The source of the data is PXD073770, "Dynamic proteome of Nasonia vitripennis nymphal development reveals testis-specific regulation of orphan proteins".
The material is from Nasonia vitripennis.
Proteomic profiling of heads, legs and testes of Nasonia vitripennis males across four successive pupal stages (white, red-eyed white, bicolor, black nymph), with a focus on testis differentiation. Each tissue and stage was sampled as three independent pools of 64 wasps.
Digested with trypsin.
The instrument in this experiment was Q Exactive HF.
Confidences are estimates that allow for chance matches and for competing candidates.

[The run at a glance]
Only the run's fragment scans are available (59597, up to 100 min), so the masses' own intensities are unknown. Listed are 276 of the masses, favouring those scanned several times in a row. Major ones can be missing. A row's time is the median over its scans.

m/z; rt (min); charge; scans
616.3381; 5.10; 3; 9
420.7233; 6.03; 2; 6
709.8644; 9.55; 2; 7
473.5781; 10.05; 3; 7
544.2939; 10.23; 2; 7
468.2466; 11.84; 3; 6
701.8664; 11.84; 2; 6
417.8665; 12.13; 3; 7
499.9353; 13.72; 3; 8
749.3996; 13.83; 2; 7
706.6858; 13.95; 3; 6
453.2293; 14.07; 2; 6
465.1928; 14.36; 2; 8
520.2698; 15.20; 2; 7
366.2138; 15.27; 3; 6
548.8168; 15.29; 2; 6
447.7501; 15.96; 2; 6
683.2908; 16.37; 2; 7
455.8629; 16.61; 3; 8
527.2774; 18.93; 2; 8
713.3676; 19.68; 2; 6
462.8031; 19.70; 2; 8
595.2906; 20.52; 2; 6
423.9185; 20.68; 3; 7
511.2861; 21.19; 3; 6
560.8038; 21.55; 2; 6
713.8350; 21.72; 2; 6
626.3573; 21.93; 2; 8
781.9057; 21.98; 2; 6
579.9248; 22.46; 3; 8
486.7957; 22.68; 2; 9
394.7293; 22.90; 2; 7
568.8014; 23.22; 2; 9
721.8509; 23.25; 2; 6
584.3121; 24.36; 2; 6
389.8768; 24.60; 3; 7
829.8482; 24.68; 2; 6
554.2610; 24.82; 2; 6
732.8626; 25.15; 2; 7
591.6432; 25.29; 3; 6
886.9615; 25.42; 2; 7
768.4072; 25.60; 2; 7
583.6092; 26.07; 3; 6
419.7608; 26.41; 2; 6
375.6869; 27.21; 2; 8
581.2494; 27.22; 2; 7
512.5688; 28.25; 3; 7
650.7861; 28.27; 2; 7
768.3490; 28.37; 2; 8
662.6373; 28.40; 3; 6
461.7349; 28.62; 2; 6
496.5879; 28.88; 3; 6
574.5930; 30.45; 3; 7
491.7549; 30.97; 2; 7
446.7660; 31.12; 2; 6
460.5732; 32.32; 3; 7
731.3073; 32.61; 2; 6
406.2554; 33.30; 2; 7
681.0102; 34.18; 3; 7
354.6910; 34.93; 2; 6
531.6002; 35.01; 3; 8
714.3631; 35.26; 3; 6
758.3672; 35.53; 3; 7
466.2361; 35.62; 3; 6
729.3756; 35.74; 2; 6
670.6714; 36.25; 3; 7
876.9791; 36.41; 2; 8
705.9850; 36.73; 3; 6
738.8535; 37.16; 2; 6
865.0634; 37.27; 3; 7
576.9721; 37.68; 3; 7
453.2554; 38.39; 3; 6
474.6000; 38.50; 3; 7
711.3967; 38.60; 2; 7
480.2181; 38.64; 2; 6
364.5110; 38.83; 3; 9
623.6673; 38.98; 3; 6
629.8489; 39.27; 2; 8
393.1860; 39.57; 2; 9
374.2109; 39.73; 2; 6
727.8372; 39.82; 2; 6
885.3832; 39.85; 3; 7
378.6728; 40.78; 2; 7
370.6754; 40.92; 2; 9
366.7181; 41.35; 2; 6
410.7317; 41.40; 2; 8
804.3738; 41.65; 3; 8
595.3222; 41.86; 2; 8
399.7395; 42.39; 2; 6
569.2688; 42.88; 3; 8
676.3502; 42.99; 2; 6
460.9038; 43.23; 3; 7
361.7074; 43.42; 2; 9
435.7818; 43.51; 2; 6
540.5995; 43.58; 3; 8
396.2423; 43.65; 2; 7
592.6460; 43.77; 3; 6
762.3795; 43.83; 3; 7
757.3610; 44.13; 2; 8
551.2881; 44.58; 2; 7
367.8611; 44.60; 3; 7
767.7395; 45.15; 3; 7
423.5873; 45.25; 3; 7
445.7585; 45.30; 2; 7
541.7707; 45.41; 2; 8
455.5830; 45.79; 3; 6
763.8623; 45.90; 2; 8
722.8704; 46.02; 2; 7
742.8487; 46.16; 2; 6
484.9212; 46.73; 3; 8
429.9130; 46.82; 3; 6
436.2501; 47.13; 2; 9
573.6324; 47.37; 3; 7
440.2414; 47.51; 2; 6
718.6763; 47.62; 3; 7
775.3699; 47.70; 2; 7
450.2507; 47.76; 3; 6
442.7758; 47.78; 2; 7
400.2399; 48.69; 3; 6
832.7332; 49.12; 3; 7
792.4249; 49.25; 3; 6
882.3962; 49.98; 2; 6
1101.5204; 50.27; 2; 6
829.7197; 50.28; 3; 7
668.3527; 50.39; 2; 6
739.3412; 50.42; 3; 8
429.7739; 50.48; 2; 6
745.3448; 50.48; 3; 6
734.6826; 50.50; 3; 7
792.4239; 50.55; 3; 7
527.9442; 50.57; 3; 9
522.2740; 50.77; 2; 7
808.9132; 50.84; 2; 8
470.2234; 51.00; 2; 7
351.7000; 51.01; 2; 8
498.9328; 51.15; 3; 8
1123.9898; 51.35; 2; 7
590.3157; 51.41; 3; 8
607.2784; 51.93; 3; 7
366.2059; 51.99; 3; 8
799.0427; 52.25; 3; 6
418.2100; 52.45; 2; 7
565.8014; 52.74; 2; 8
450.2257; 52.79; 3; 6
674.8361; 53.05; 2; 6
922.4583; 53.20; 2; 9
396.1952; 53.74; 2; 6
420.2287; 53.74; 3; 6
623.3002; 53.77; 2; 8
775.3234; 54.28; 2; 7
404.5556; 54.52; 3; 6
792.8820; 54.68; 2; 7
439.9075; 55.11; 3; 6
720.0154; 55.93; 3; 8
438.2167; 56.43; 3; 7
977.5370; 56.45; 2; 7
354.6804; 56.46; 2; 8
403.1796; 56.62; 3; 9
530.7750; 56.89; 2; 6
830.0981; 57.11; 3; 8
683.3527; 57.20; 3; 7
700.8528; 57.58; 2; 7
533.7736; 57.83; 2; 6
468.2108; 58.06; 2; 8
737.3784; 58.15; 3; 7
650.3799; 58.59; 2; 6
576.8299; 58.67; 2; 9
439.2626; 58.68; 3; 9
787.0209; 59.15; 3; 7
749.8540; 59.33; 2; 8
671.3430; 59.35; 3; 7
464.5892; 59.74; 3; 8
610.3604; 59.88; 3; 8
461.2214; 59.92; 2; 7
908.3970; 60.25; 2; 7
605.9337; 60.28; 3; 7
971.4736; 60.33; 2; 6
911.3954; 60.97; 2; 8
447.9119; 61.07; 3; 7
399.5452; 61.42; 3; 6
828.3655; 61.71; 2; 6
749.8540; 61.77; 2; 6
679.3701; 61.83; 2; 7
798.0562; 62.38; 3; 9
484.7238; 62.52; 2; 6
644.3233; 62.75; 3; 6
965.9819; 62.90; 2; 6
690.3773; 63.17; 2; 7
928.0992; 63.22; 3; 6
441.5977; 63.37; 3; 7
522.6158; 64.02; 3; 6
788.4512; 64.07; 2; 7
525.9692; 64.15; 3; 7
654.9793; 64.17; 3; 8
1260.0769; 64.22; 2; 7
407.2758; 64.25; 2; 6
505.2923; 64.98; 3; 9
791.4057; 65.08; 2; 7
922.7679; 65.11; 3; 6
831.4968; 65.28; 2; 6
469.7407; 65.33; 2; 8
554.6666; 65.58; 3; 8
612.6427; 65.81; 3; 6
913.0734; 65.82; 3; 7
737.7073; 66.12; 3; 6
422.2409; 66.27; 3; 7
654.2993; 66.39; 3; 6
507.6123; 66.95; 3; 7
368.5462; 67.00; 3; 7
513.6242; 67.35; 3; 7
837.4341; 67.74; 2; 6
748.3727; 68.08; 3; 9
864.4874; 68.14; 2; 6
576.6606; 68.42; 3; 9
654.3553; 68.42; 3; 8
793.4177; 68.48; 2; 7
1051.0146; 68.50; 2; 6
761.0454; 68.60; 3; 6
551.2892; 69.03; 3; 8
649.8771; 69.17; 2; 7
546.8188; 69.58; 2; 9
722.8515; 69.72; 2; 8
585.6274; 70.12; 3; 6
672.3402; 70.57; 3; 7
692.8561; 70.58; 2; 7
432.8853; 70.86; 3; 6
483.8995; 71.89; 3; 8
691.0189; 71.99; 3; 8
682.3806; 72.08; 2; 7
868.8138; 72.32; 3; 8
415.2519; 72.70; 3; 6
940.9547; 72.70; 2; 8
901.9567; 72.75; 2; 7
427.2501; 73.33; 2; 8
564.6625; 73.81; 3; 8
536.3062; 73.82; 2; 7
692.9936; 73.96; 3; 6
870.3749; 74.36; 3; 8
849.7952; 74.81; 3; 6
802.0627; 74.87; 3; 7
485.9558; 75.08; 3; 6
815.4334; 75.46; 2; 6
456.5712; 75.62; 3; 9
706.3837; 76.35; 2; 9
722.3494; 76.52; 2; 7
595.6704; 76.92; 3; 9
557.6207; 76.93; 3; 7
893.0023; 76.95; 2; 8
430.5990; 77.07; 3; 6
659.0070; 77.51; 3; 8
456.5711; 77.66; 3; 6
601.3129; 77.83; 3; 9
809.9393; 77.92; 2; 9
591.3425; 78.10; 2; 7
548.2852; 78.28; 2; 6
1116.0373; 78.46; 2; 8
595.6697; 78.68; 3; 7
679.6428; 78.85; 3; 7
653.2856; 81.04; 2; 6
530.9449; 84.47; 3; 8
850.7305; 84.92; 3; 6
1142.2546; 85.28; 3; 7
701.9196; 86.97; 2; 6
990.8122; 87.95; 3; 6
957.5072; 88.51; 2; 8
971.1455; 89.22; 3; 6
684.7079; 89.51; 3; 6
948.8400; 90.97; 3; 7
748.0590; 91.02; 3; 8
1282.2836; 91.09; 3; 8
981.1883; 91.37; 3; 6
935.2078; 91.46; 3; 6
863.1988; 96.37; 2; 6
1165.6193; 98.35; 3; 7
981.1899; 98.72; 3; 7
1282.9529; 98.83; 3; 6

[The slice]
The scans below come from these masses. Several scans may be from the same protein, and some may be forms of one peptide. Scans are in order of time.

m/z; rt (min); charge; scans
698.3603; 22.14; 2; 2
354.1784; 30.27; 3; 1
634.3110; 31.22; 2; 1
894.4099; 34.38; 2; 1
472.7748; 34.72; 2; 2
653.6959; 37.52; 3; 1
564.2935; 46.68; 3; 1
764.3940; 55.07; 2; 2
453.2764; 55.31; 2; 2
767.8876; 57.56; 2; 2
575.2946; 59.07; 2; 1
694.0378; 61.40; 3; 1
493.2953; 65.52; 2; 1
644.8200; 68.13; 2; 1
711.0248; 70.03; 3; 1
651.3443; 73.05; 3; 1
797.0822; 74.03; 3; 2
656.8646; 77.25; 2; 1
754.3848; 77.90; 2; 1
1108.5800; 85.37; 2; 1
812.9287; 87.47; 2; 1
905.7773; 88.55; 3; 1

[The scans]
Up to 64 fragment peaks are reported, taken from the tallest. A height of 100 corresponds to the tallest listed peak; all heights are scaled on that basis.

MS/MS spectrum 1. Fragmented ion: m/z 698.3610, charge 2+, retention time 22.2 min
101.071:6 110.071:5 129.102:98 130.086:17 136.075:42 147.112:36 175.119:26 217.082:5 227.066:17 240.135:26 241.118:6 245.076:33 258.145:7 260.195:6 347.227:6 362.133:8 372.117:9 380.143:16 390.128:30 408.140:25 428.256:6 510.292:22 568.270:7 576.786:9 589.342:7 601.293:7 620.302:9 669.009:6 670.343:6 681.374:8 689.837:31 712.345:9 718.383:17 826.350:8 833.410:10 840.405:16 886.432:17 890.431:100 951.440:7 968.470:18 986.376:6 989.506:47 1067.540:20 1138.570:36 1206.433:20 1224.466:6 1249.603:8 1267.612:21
Peak labels: y1 +K (147.112); y2 +L (260.195); y3 +S (347.227); y4 +Y (510.292); y6 +SD (712.345); y7 +Q (840.405); y8 +Q (968.470); y9 +V (1067.540); y10 +A (1138.570); y11 +E (1267.612); b2 +KE (258.145); b4 +AV (428.256); b8 (886.432); b11 +YSL (1249.603); y1-H2O (129.102); y1-NH3 (130.086); y8-NH3 (951.440); b2-H2O (240.135); b2-NH3 (241.118); precursor-NH3(2+) (689.837); imm(Q) (101.071); imm(Y) (136.075)
Best match: KEAVQQSDYSLK (confidence 0.99)
From: Aminopeptidase (A0A7M7QKC8)

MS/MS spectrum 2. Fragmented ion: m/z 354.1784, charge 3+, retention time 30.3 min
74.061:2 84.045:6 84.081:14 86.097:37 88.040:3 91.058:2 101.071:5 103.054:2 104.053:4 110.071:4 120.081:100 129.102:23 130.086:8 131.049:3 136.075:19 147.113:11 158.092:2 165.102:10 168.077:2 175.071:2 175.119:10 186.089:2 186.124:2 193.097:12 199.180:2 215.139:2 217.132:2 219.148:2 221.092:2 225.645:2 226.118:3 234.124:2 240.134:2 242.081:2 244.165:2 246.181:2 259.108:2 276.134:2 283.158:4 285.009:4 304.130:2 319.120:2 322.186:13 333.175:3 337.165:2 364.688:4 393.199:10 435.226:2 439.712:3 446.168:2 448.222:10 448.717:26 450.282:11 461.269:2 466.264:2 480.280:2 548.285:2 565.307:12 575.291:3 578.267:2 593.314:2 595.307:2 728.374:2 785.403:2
Peak labels: y1 +R (175.119); y2 +F (322.186); y3 +K (450.282); y3(2+) (225.645); y4 +D (565.307); y4(2+) (283.158); y5 +Y (728.374); y5(2+) (364.688); y6(2+) +G (393.199); b2 +FQ (276.134); y1-NH3 (158.092); y3-NH3(2+) (217.132); y4-NH3 (548.285); y7-H2O(2+) (448.222); y7-NH3(2+) (448.717); b2-NH3 (259.108); internal QG (186.089); internal GY-CO (193.097); internal GY (221.092); imm(Q-NH3) (84.045); imm(K-NH3) (84.081); imm(D) (88.040); imm(Q) (101.071); imm(F) (120.081); imm(Y) (136.075)
Best match: FQGYDKFR (confidence 0.99)
From: Aminopeptidase (A0A7M7QKC8)

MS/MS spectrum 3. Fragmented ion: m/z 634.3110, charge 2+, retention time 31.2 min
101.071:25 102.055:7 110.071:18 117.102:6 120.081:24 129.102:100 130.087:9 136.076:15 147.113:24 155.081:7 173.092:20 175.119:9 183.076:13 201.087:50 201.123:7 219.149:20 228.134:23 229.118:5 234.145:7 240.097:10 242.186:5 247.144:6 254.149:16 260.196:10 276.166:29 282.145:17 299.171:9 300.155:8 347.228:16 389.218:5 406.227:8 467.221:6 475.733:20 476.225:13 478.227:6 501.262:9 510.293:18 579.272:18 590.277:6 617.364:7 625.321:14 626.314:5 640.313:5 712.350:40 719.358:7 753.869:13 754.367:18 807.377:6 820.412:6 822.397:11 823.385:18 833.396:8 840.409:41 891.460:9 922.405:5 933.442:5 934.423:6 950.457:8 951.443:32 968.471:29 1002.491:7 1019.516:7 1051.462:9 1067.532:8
Against scan 1, the neutral mass is about 128.10 Da lighter. Recurring here: that scan's y1, y2, y3, y4, y6, y7, y8 and y9. Shifted by that mass: that scan's b4 to 300.155 (b3 here).
Peak labels: y1 +K (147.113); y2 +L (260.196); y3 +S (347.228); y4 +Y (510.293); y5 +D (625.321); y6 +S (712.350); y7 +Q (840.409); y8 +Q (968.471); y9 +V (1067.532); b2 +EA (201.087); b3 +V (300.155); y1-H2O (129.102); y1-NH3 (130.087); y2-H2O (242.186); y7-H2O (822.397); y7-NH3 (823.385); y8-H2O (950.457); y8-NH3 (951.443); y8-H2O(2+) (475.733); y8-NH3(2+) (476.225); b2-H2O (183.076); b3-H2O (282.145); a1 (102.055); a2 (173.092); internal SL (201.123); internal VQ (228.134); internal AVQ (299.171); imm(Q) (101.071); imm(Y) (136.076)
Best match: EAVQQSDYSLK (confidence 0.99)
From: Aminopeptidase (A0A7M7QKC8)

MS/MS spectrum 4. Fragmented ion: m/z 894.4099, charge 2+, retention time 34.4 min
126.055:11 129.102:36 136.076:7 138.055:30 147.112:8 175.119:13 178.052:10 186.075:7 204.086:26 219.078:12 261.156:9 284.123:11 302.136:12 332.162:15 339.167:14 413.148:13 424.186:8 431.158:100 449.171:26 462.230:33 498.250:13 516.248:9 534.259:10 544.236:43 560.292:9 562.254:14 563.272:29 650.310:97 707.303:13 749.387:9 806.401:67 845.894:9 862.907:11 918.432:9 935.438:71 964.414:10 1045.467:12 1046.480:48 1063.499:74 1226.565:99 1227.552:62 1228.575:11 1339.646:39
Peak labels: y1 +K (147.112); y2 +N (261.156); y4 +SN (462.230); y5 +T (563.272); y6 +S (650.310); y7 +V (749.387); y8 +G (806.401); y9 +E (935.438); y10 +Q (1063.499); y11 +Y (1226.565); y12 +L (1339.646); b3 +ETA (302.136); b4 +M[Oxidation] (449.171); b5 +L (562.254); y1-H2O (129.102); y10-NH3 (1046.480); b3-H2O (284.123); b4-H2O (431.158); b5-H2O (544.236); b6-H2O (707.303); b8-H2O (964.414); a5 (534.259); internal AM[Oxidation] (219.078); internal AM[Oxidation]L (332.162); imm(Y) (136.076)
Best match: ETAM[Oxidation]LYQEGVSTSNNK (confidence 0.99)
From: Aminopeptidase (A0A7M7QKC8)

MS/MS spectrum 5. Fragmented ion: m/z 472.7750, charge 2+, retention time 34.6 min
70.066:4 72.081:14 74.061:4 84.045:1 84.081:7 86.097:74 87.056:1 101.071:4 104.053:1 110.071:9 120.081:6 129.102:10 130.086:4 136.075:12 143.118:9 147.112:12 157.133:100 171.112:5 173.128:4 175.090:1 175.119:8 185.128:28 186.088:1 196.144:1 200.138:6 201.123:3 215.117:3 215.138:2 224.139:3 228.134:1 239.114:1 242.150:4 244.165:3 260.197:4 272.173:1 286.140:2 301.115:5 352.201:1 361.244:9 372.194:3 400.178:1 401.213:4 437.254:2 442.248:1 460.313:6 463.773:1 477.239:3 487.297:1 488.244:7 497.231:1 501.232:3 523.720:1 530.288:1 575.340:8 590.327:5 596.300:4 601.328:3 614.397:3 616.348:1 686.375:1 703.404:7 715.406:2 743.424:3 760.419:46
Peak labels: y1 +K (147.112); y2 +I (260.197); y3 +T (361.244); y4 +V (460.313); y5 +D (575.340); y6 +Q (703.404); y6(2+) (352.201); y7 +G (760.419); y8(2+) +L (437.254); b2 +AL (185.128); b3 +G (242.150); y1-H2O (129.102); y1-NH3 (130.086); y6-NH3 (686.375); b3-H2O (224.139); a2 (157.133); precursor-H2O(2+) (463.773); internal LG-CO (143.118); internal LG (171.112); internal VT-CO (173.128); internal GQ (186.088); internal VT (201.123); internal TI (215.138); internal GQD (301.115); imm(V) (72.081); imm(T) (74.061); imm(Q-NH3) (84.045); imm(K-NH3) (84.081); imm(L/I) (86.097); imm(Q) (101.071)
Best match: ALGQDVTIK (confidence 0.99)
From: Aminopeptidase (A0A7M7QKC8)

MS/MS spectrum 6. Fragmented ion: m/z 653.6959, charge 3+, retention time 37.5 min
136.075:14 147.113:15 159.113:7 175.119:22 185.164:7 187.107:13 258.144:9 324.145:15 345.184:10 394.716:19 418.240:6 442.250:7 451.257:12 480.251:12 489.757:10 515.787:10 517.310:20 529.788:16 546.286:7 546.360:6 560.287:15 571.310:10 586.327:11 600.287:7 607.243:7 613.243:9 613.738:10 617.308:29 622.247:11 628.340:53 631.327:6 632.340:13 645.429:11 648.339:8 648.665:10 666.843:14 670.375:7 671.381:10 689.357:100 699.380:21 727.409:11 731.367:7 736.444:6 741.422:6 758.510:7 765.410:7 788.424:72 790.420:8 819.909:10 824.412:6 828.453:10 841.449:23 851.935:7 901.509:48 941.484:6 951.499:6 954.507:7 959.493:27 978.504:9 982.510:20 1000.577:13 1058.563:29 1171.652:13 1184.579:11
Peak labels: y1 +R (175.119); y6 (632.340); y7 +R (788.424); y7(2+) (394.716); y8 +I (901.509); y8(2+) (451.257); y9(2+) +E (515.787); b6 (670.375); b7 +G (727.409); b8 +T (828.453); b10 +TE (1058.563); b10(2+) (529.788); b11 +I (1171.652); b11(2+) (586.327); y8-H2O(2+) (442.250); internal AVS (258.144)
Best match: IRTALDGTTEIRAVSAER (confidence 0.90)
From: EGF-like domain-containing protein (A0A7M7QCQ8)

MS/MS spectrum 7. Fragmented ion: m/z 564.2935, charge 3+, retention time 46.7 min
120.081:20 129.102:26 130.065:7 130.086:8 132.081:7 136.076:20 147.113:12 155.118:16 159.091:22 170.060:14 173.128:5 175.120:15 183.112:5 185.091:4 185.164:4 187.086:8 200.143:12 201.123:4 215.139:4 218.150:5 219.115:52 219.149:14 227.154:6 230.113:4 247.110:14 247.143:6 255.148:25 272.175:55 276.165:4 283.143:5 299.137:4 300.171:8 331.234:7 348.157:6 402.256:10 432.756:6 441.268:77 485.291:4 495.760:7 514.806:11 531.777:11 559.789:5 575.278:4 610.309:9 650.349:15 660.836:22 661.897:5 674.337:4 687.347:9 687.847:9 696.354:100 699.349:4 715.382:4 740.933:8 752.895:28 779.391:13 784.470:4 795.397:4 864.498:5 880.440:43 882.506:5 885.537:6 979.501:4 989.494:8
Peak labels: y1 +R (175.120); y3 +AR (402.256); y6 +PTD (715.382); y8(2+) +FQ (495.760); y9(2+) +Q (559.789); y10(2+) +T (610.309); y11(2+) +T (660.836); y12(2+) +A (696.354); y13(2+) +I (752.895); b2 +WI (300.171); y12-H2O(2+) (687.347); y12-NH3(2+) (687.847); a2 (272.175); imm(F) (120.081); imm(W) (159.091)
Best match: WIATTQFQPTDARR (confidence 0.99)
From: Aminopeptidase (A0A7M7QKC8)

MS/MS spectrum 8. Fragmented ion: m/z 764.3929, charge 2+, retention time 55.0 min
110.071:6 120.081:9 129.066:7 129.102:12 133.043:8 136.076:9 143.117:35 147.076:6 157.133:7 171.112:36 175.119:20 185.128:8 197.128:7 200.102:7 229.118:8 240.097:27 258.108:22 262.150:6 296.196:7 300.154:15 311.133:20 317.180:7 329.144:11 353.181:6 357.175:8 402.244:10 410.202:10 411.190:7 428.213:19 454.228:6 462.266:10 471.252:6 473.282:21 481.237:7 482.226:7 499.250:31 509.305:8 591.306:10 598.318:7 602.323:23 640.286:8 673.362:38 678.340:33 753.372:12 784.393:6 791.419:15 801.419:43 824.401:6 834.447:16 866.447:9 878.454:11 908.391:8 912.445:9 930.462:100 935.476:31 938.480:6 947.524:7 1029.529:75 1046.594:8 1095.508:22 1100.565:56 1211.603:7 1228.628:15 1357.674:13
Peak labels: y1 +R (175.119); y3 +NI (402.244); y4 +A (473.282); y5 +E (602.323); y6 +A (673.362); y7 +Q (801.419); y8 +E (930.462); y9 +V (1029.529); y10 +A (1100.565); y11 +Q (1228.628); y12 +E (1357.674); b2 +AV (171.112); b3 +E (300.154); b4 +Q (428.213); b5 +A (499.250); b6 +V (598.318); y7-NH3 (784.393); y8-H2O (912.445); y11-NH3 (1211.603); b4-H2O (410.202); b4-NH3 (411.190); b5-H2O (481.237); b5-NH3 (482.226); a2 (143.117); a5 (471.252); internal QA (200.102); internal VE (229.118); internal EQ-H2O (240.097); internal EQ (258.108); internal EQA-H2O (311.133); internal EQA (329.144); internal VEQ (357.175)
Best match: AVEQAVEQAEANIR (confidence 0.99)
From: Aminopeptidase (A0A7M7QKC8)
Another precursor seems to contribute: LATPVVLPNNPPPAK [z=2] - b2 (185.128); y5 (509.305); y8 (834.447); y9 (947.524); y10 (1046.594)

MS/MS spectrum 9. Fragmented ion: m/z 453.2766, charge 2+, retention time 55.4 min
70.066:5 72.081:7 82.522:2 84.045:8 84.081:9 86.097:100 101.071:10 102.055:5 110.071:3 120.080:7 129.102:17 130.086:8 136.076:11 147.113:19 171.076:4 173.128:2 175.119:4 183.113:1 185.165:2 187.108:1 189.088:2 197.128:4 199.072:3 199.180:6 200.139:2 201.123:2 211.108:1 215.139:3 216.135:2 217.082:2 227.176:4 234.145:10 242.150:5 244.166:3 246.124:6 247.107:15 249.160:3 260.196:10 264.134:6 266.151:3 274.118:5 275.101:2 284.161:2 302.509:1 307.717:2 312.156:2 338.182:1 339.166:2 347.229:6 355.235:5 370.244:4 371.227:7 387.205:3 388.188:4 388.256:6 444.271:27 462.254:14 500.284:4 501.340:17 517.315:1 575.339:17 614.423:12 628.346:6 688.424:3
Peak labels: y1 +K (147.113); y2 +L (260.196); y3 +Q (388.256); y4 +L (501.340); y5 +L (614.423); y5(2+) (307.717); y1-H2O (129.102); y1-NH3 (130.086); y3-H2O (370.244); y3-NH3 (371.227); b2-H2O (274.118); b2-NH3 (275.101); b3-H2O (387.205); b3-NH3 (388.188); b4-H2O (500.284); b5-H2O (628.346); a1 (101.071); a2 (264.134); precursor-H2O(2+) (444.271); internal LL-CO (199.180); internal LL (227.176); internal LQ (242.150); internal LLQ (355.235); imm(Q-NH3) (84.045); imm(K-NH3) (84.081); imm(L/I) (86.097); imm(Y) (136.076)
Best match: QYLLQLK (confidence 0.99)
From: Aminopeptidase (A0A7M7QKC8)

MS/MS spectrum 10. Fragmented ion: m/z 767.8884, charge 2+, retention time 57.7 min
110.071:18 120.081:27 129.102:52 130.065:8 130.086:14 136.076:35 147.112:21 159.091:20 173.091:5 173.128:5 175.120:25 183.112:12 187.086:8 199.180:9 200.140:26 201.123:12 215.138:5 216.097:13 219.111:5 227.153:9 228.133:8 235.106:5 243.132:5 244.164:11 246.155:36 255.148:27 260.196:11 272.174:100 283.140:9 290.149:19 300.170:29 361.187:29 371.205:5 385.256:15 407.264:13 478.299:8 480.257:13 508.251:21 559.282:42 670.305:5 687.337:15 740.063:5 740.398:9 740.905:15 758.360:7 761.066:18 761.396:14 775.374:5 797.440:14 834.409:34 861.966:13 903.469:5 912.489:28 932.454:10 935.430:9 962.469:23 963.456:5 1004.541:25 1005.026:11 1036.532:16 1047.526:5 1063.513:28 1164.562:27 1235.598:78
Against scan 7, the neutral mass is about 156.10 Da lighter. The peaks in common include scan 7's b2 and y1. Shifted by that mass: that scan's y3 to 246.155 (y2 here), y6 to 559.282 (y5 here).
Peak labels: y1 +R (175.120); y2 +A (246.155); y5 +PTD (559.282); y6 +Q (687.337); y7 +F (834.409); y8 +Q (962.469); y9 +T (1063.513); y10 +T (1164.562); y11 +A (1235.598); b2 +WI (300.170); b3 +A (371.205); a2 (272.174); internal AT (173.091); imm(F) (120.081); imm(W) (159.091)
Best match: WIATTQFQPTDAR (confidence 0.99)
From: Aminopeptidase (A0A7M7QKC8)

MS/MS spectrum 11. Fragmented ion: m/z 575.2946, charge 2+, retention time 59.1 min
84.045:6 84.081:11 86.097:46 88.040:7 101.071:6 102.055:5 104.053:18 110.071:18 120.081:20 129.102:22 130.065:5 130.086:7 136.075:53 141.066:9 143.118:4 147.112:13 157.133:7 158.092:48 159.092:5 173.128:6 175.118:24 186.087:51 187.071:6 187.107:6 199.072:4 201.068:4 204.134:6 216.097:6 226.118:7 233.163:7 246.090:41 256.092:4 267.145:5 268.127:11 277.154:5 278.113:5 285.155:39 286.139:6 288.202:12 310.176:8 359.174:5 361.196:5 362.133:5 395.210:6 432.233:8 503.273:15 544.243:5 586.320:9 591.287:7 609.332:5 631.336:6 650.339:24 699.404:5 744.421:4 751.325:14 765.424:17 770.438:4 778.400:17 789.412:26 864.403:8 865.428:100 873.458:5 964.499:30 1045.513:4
Peak labels: y1 +R (175.118); y2 +W (361.196); y3 +A (432.233); y4 +A (503.273); y5 +F (650.339); y6 +Q (778.400); y7 +S (865.428); y8 +V (964.499); b2 +NA (186.087); b3 +V (285.155); b3-H2O (267.145); b3-NH3 (268.127); a2 (158.092); internal VS (187.107); internal SQ (216.097); imm(Q-NH3) (84.045); imm(Q) (101.071); imm(F) (120.081); imm(W) (159.092)
Best match: NAVSQFAAWR (confidence 0.99)
From: Aminopeptidase (A0A7M7QKC8)

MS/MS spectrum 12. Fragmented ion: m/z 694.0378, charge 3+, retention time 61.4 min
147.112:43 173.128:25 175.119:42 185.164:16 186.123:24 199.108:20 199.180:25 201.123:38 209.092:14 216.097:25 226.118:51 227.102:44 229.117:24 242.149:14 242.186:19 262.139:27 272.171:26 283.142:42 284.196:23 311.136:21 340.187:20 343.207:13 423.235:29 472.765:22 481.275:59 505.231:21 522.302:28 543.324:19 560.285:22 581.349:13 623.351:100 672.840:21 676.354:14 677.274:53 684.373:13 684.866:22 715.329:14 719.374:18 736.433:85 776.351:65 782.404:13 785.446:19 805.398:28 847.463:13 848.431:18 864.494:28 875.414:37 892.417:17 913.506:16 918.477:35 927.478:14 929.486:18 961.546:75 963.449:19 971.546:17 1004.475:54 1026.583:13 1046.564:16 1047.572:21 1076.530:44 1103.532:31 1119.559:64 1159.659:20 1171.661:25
Peak labels: y1 +R (175.119); y3 +FT (423.235); y4 +V (522.302); y5 +T (623.351); y6 +L (736.433); y7 +Q (864.494); y8 +P (961.546); y8(2+) (481.275); b10 (1119.559); b10(2+) (560.285); b12(2+) +PQ (672.840); y7-NH3 (847.463); y8-NH3(2+) (472.765); b5-NH3 (543.324); b5-NH3(2+) (272.171)
Best match: KVGFKDSLEDPQLTVFTR (confidence 0.90)
From: Aminopeptidase (A0A7M7QKC8)

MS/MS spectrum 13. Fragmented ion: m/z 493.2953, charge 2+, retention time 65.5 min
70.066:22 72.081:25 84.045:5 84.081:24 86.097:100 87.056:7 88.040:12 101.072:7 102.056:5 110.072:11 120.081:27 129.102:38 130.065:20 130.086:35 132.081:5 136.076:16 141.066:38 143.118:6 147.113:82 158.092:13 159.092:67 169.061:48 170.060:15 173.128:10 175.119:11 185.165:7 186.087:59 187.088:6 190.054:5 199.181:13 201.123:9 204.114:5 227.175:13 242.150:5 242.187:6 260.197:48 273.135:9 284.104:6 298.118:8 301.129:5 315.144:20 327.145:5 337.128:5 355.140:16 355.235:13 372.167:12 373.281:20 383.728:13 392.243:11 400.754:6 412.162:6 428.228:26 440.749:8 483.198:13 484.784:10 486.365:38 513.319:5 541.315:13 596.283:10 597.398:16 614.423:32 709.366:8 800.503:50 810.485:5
Peak labels: y1 +K (147.113); y2 +I (260.197); y3 +I (373.281); y4 +L (486.365); y5 +Q (614.423); y6 +W (800.503); y6(2+) (400.754); b2 +AN (186.087); b3 +W (372.167); y1-H2O (129.102); y1-NH3 (130.086); y2-H2O (242.187); y5-NH3 (597.398); y6-NH3(2+) (392.243); b2-NH3 (169.061); b3-NH3 (355.140); b4-NH3 (483.198); b5-NH3 (596.283); b6-NH3 (709.366); a2 (158.092); precursor-NH3(2+) (484.784); internal LI-CO (199.181); internal LI (227.175); internal QL (242.150); internal NW-CO (273.135); internal NW (301.129); internal WQ (315.144); internal QLI (355.235); internal WQL (428.228); internal WQLI (541.315); imm(Q-NH3) (84.045); imm(K-NH3) (84.081); imm(L/I) (86.097); imm(N) (87.056); imm(Q) (101.072); imm(W) (159.092)
Best match: ANWQLIIK (confidence 0.99)
From: Aminopeptidase (A0A7M7QKC8)

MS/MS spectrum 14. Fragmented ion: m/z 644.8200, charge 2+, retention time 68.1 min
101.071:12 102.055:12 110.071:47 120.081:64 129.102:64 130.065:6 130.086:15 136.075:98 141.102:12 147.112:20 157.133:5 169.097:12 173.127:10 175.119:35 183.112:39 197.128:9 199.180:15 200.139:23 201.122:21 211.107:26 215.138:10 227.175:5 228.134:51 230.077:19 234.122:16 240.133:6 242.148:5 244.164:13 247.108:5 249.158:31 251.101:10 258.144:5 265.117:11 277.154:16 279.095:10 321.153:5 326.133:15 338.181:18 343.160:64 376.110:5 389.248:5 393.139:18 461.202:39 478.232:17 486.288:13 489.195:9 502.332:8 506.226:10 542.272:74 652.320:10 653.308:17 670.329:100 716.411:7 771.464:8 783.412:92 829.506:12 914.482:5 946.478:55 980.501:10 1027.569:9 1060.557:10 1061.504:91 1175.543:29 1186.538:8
Peak labels: y1 +R (175.119); y2 +Y (338.181); y4 +GF (542.272); y5 +Q (670.329); y6 +L (783.412); y7 +Y (946.478); y8 +D (1061.504); y9 +N (1175.543); b2 +LN (228.134); b3 +D (343.160); b4 +Y (506.226); y2-NH3 (321.153); y5-NH3 (653.308); b2-NH3 (211.107); b3-NH3 (326.133); b4-NH3 (489.195); a2 (200.139); a4 (478.232); internal ND (230.077); internal LQ (242.148); internal YL-CO (249.158); internal DY-CO (251.101); internal YL (277.154); internal DY (279.095); internal NDY (393.139); imm(Q) (101.071); imm(F) (120.081); imm(Y) (136.075)
Best match: LNDYLQGFYR (confidence 0.99)
From: Aminopeptidase (A0A7M7QKC8)

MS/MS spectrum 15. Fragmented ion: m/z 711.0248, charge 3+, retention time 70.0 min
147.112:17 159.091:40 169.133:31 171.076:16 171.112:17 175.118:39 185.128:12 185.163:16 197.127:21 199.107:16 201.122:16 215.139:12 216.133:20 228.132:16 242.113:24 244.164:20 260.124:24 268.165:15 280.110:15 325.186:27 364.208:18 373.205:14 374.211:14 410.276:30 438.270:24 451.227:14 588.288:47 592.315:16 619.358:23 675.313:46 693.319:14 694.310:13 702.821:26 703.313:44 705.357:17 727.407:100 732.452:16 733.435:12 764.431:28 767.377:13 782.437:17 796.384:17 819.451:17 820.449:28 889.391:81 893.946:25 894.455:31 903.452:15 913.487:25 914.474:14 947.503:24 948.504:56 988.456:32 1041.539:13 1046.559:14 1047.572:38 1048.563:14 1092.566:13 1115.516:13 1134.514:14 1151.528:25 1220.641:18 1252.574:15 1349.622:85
Peak labels: y1 +R (175.118); y3 +FE (451.227); y4 +H (588.288); y5 +D (703.313); y6 +W (889.391); y7 +V (988.456); y8 +Y (1151.528); y9 +T (1252.574); y10 +P (1349.622); y10(2+) (675.313); y15(2+) (893.946); b8 (782.437); b8-H2O (764.431); precursor-NH3(3+) (705.357); internal VAG (228.132); internal PVA (268.165); internal PVAG (325.186); internal PVAGL (438.270); imm(W) (159.091); y15(2+) iso1 (894.455)
Best match: ESKPVAGLPTYVWDHFER (confidence 0.99)
From: Aminopeptidase (A0A7M7QKC8)

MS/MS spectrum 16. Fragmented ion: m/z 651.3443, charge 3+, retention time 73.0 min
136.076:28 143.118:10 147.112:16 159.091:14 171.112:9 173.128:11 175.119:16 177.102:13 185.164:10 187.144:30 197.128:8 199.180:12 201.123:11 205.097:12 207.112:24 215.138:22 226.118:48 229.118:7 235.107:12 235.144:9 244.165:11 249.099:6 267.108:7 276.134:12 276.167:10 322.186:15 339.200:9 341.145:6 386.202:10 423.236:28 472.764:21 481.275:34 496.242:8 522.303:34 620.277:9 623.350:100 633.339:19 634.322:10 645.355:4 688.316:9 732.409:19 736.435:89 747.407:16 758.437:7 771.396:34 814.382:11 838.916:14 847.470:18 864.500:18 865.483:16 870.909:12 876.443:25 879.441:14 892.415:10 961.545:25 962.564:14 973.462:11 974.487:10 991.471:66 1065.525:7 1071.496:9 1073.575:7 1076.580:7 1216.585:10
Relative to scan 12, the neutral mass is about 128.08 Da lighter. Shared peaks include scan 12's y1, y3, y4, y5, y6, y7, y8 and y8(2+). Shifted by that mass, divided by the ion's charge: scan 12's b10 to 991.471 (b9 here), b10(2+) to 496.242 (b9(2+) here).
Peak labels: y1 +R (175.119); y2 +T (276.167); y3 +F (423.236); y4 +V (522.303); y5 +T (623.350); y6 +L (736.435); y7 +Q (864.500); y8 +P (961.545); y8(2+) (481.275); y9 +D (1076.580); b6 (634.322); b7 +L (747.407); b8 +E (876.443); b9 +D (991.471); b9(2+) (496.242); b11 +PQ (1216.585); b15(2+) (838.916); y7-NH3 (847.470); y8-NH3(2+) (472.764); b9-H2O (973.462); b10-NH3 (1071.496); internal SL-CO (173.128); internal GF-CO (177.102); internal LT-CO (187.144); internal LT-H2O (197.128); internal SL (201.123); internal GF (205.097); internal LT (215.138); internal PQ (226.118); internal PQL (339.200); internal DPQ (341.145)
Best match: VGFKDSLEDPQLTVFTR (confidence 0.99)
From: Aminopeptidase (A0A7M7QKC8)

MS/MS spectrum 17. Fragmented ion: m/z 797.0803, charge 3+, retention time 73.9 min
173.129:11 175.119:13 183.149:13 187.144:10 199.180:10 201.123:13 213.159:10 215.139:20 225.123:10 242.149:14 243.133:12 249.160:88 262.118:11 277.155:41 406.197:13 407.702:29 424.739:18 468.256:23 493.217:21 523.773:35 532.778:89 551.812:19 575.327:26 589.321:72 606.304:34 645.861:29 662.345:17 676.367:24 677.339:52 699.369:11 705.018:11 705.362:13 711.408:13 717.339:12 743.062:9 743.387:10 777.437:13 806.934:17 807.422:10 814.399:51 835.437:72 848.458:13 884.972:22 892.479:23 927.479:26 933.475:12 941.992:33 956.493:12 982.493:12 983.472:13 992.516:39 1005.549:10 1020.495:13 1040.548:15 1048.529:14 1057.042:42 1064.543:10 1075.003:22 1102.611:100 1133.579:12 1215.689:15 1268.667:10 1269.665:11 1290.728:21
Peak labels: y1 +R (175.119); y4 +GC[Carbamidomethyl]T (493.217); y5 +L (606.304); y6 +A (677.339); y7 +H (814.399); y7(2+) (407.702); y8 +L (927.479); y11 +DLL (1268.667); y14(2+) +SEK (806.934); y15(2+) +G (835.437); y16(2+) +V (884.972); y17(2+) +N (941.992); y18(2+) +T (992.516); y19(2+) +E (1057.042); b2 +YL (277.155); b3 +E (406.197); y17-NH3(2+) (933.475); b19-H2O(2+) (1048.529); a2 (249.160); internal LE-CO (215.139); internal LE-H2O (225.123); internal ALG (242.149); internal LE (243.133); y11 iso1 (1269.665)
Best match: YLETNVGSEKDLLLHALGC[Carbamidomethyl]TR (confidence 0.99)
From: Aminopeptidase (A0A7M7QKC8)

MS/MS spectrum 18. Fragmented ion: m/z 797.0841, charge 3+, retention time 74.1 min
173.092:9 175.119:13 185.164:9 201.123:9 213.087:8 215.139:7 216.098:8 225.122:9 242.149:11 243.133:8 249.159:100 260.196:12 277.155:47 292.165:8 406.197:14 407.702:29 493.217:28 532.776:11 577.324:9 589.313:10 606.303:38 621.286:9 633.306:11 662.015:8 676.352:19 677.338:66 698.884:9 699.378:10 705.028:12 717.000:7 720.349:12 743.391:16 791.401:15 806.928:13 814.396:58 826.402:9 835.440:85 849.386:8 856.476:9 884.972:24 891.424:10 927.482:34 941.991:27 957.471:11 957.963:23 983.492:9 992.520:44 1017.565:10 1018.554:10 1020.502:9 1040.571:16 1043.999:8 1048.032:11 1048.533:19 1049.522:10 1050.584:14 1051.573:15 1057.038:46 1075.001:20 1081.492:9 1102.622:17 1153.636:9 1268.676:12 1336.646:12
The same precursor as scan 17 and at about the same time. Recurring here: scan 17's y8, y11, y14(2+), y15(2+), y16(2+), y17(2+), y18(2+) and y19(2+).
Peak labels: y1 +R (175.119); y4 +GC[Carbamidomethyl]T (493.217); y5 +L (606.303); y6 +A (677.338); y7 +H (814.396); y7(2+) (407.702); y8 +L (927.482); y9 +L (1040.571); y10 +L (1153.636); y10(2+) (577.324); y11 +D (1268.676); y12(2+) +K (698.884); y14(2+) +SE (806.928); y15(2+) +G (835.440); y16(2+) +V (884.972); y17(2+) +N (941.991); y18(2+) +T (992.520); y18(3+) (662.015); y19(2+) +E (1057.038); y19(3+) (705.028); b2 +YL (277.155); b3 +E (406.197); b5 +TN (621.286); b6 +V (720.349); y19-H2O(2+) (1048.032); b19-H2O(2+) (1048.533); a2 (249.159); precursor-NH3(3+) (791.401); internal LE-CO (215.139); internal TN (216.098); internal LE-H2O (225.122); internal ALG (242.149); internal LE (243.133)
Best match: YLETNVGSEKDLLLHALGC[Carbamidomethyl]TR (confidence 0.90)
From: Aminopeptidase (A0A7M7QKC8)

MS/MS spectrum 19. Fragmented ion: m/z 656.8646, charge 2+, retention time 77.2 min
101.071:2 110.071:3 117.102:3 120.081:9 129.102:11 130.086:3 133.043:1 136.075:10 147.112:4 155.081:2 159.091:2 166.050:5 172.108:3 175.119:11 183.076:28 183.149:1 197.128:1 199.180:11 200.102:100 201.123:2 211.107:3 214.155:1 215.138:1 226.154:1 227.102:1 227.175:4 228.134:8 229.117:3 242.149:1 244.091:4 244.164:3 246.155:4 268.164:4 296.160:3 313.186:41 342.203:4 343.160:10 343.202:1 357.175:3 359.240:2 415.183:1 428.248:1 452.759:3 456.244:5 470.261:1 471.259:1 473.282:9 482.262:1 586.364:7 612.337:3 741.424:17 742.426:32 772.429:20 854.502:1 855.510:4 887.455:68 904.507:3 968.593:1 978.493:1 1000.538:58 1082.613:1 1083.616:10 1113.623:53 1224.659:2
Peak labels: y1 +R (175.119); y2 +A (246.155); y3 +L (359.240); y4 +N (473.282); y5 +L (586.364); y7 +DA (772.429); y8 +D (887.455); y9 +I (1000.538); y10 +L (1113.623); b2 +AQ (200.102); b3 +L (313.186); y11-NH3 (1224.659); y11-H2O(2+) (612.337); b2-NH3 (183.076); b3-NH3 (296.160); a2 (172.108); internal LI-CO (199.180); internal ID-CO (201.123); internal QL-CO (214.155); internal LI (227.175); internal ID (229.117); internal QL (242.149); internal LID (342.203); internal IDDA (415.183); internal QLID (470.261); imm(Q) (101.071)
Best match: AQLIDDALNLAR (confidence 0.99)
From: Aminopeptidase (A0A7M7QKC8)
Another precursor seems to contribute: VQDLIPILNER [z=2] - b2 (228.134); b3 (343.160); b4 (456.244); y6 (741.424); y7 (854.502); y9 (1082.613)

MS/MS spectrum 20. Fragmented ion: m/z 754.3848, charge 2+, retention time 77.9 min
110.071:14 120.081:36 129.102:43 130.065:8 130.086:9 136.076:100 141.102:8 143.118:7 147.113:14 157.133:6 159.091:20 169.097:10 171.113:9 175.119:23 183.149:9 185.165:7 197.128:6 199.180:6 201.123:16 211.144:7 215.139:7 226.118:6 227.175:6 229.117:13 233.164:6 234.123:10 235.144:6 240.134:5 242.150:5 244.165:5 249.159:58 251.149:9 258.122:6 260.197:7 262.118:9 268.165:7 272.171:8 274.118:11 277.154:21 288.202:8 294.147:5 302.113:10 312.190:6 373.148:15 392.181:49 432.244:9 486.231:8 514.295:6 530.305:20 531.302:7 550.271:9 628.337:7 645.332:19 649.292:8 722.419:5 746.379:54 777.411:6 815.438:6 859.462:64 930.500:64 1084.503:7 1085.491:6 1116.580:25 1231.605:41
Peak labels: y1 +R (175.119); y2 +I (288.202); y5 +NAG (530.305); y6 +D (645.332); y7 +T (746.379); y8 +L (859.462); y9 +A (930.500); y10 +W (1116.580); y11 +D (1231.605); b2 +YL (277.154); b3 +D (392.181); b5 +WA (649.292); a2 (249.159); internal GI-CO (143.118); internal GI (171.113); internal LT-H2O (197.128); internal LD-CO (201.123); internal LT (215.139); internal LD (229.117); internal AGI (242.150); internal WA (258.122); internal DW-CO (274.118); internal DW (302.113); internal DWA (373.148); internal LDWA (486.231); imm(Y) (136.076); imm(W) (159.091)
Best match: YLDWALTDNAGIR (confidence 0.90)
From: Aminopeptidase (A0A7M7QKC8)

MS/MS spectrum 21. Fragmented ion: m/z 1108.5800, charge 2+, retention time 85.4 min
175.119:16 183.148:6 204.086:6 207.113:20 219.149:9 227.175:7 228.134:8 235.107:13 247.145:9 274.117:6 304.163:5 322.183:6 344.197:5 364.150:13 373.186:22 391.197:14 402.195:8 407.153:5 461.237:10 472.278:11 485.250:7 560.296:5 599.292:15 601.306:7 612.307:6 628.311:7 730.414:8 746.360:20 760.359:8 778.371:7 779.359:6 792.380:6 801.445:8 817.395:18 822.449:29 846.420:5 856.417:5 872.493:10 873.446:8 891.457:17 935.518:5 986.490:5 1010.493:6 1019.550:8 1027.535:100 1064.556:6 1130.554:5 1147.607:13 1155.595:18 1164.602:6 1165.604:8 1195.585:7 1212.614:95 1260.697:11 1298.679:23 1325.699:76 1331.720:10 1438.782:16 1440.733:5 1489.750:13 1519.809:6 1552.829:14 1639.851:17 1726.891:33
Peak labels: y1 +R (175.119); y2 +F (322.183); y3 +Y (485.250); y4 +N (599.292); y5 +F (746.360); y6 +A (817.395); y8 +PL (1027.535); y9 +Q (1155.595); y10 +G (1212.614); y11 +I (1325.699); y12 +I (1438.782); y13 +N (1552.829); y14 +S (1639.851); y15 +S (1726.891); b2 +VF (247.145); b3 +G (304.163); b4 +S (391.197); b8 (778.371); b9 +I (891.457); y10-NH3 (1195.585); b4-H2O (373.186); b8-H2O (760.359); b9-H2O (873.446); a2 (219.149); internal II (227.175); internal NI (228.134); internal SSNI (402.195)
Best match: VFGSVSSNIIGQPLAFNYFR (confidence 0.99)
From: Aminopeptidase (A0A7M7QKC8)

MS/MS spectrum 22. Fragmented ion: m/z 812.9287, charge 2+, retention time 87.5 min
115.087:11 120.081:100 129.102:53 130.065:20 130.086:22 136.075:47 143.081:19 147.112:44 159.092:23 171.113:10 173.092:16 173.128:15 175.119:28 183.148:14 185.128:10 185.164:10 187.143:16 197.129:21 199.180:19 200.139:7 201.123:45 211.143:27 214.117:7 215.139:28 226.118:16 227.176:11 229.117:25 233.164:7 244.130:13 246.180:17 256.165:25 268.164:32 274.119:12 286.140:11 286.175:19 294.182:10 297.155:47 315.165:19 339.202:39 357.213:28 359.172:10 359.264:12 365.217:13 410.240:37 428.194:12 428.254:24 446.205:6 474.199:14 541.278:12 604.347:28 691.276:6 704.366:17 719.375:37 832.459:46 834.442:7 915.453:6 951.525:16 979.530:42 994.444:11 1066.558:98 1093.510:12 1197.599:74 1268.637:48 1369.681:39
Peak labels: y1 +K (147.112); y2 +V (246.180); y3 +L (359.264); y5 +NM (604.347); y6 +D (719.375); y7 +L (832.459); y8 +F (979.530); y9 +S (1066.558); y10 +M (1197.599); y11 +A (1268.637); y12 +T (1369.681); b2 +AA (143.081); b3 +L (256.165); b4 +T (357.213); b5 +A (428.254); y1-H2O (129.102); y1-NH3 (130.086); b4-H2O (339.202); b5-H2O (410.240); b6-H2O (541.278); a2 (115.087); internal TA (173.092); internal AL (185.128); internal LT-CO (187.143); internal LT-H2O (197.129); internal LD-CO (201.123); internal LT (215.139); internal LD (229.117); internal ALT-H2O (268.164); internal ALT (286.175); internal NML (359.172); internal LDNM (474.199); imm(F) (120.081)
Best match: AALTAMSFLDNMLVK (confidence 0.99)
From: Aminopeptidase (A0A7M7QKC8)

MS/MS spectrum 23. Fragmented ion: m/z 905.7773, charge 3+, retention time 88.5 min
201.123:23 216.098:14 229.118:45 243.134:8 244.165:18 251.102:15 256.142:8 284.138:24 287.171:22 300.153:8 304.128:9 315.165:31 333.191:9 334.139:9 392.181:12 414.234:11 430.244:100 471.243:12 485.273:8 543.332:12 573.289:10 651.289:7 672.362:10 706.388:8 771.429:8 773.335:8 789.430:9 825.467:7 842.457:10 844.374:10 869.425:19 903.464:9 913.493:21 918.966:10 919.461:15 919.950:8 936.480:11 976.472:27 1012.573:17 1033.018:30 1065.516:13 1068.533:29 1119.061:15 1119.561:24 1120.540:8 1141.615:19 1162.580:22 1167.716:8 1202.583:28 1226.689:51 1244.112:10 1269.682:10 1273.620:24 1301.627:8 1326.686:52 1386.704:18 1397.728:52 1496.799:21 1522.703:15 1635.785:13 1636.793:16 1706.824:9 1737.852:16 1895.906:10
Peak labels: y2 +WK (333.191); y3 +P (430.244); y4 +L (543.332); y5 +Y (706.388); y7 +TE (936.480); y8 +E (1065.516); y9 +H (1202.583); y10 +A (1273.620); y11 +L (1386.704); y13 +SY (1636.793); y14 +T (1737.852); y14(2+) (869.425); y15(2+) +V (918.966); y16(2+) +D (976.472); y17(2+) +L (1033.018); y18(2+) +A (1068.533); y19(2+) +T (1119.061); y20(2+) +S (1162.580); y21(2+) +Y (1244.112); y22(2+) +D (1301.627); b2 +LD (229.118); b3 +Y (392.181); b6 +STA (651.289); y7-NH3 (919.461); a2 (201.123); internal YS (251.102); internal PW (284.138); internal ALD (300.153); y19(2+) iso1 (1119.561)
Best match: LDYSTALDVTSYLAHETEYLPWK (confidence 0.99)
From: Aminopeptidase (A0A7M7QKC8)
Another precursor seems to contribute: SAGVVAGQEVAAVVAEEPK [z=2] - b3 (216.098); y2 (244.165); b4 (315.165); b5 (414.234); b6 (485.273); y5 (573.289); y7 (771.429); y8 (842.457); y9 (913.493); y10 (1012.573); y11 (1141.615); y13 (1326.686); y14 (1397.728); y15 (1496.799)

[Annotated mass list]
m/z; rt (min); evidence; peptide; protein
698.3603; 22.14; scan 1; KEAVQQSDYSLK; Aminopeptidase (A0A7M7QKC8)
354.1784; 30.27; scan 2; FQGYDKFR; Aminopeptidase (A0A7M7QKC8)
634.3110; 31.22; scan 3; EAVQQSDYSLK; Aminopeptidase (A0A7M7QKC8)
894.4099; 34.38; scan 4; ETAM[Oxidation]LYQEGVSTSNNK; Aminopeptidase (A0A7M7QKC8)
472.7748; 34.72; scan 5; ALGQDVTIK; Aminopeptidase (A0A7M7QKC8)
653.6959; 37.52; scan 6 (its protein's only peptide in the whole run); IRTALDGTTEIRAVSAER; EGF-like domain-containing protein (A0A7M7QCQ8) (rests on one peptide)
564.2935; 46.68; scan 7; WIATTQFQPTDARR; Aminopeptidase (A0A7M7QKC8)
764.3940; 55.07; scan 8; AVEQAVEQAEANIR; Aminopeptidase (A0A7M7QKC8)
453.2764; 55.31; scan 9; QYLLQLK; Aminopeptidase (A0A7M7QKC8)
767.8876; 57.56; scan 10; WIATTQFQPTDAR; Aminopeptidase (A0A7M7QKC8)
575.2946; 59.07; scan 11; NAVSQFAAWR; Aminopeptidase (A0A7M7QKC8)
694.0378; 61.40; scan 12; KVGFKDSLEDPQLTVFTR; Aminopeptidase (A0A7M7QKC8)
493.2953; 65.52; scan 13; ANWQLIIK; Aminopeptidase (A0A7M7QKC8)
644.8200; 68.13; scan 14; LNDYLQGFYR; Aminopeptidase (A0A7M7QKC8)
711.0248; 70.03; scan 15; ESKPVAGLPTYVWDHFER; Aminopeptidase (A0A7M7QKC8)
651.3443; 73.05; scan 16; VGFKDSLEDPQLTVFTR; Aminopeptidase (A0A7M7QKC8)
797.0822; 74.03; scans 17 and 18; YLETNVGSEKDLLLHALGC[Carbamidomethyl]TR; Aminopeptidase (A0A7M7QKC8)
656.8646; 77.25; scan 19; AQLIDDALNLAR; Aminopeptidase (A0A7M7QKC8)
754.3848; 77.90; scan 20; YLDWALTDNAGIR; Aminopeptidase (A0A7M7QKC8)
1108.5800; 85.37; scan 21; VFGSVSSNIIGQPLAFNYFR; Aminopeptidase (A0A7M7QKC8)
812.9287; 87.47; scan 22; AALTAMSFLDNMLVK; Aminopeptidase (A0A7M7QKC8)
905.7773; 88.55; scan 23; LDYSTALDVTSYLAHETEYLPWK; Aminopeptidase (A0A7M7QKC8)

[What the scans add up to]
- Scans 1, 2, 3, 4, 5, 7, 8, 9, 10, 11, 12, 13, 14, 15, 16, 17, 18, 19, 20, 21, 22 and 23: 21 peptides of Aminopeptidase (A0A7M7QKC8). These scans cover residues 208-214, 219-228, 239-252, 287-304, 336-347, 392-407, 555-563, 669-676, 692-703, 707-752, 765-782, 800-809, 848-868, 876-888, 895-914 and 968-981 of its 999 residues.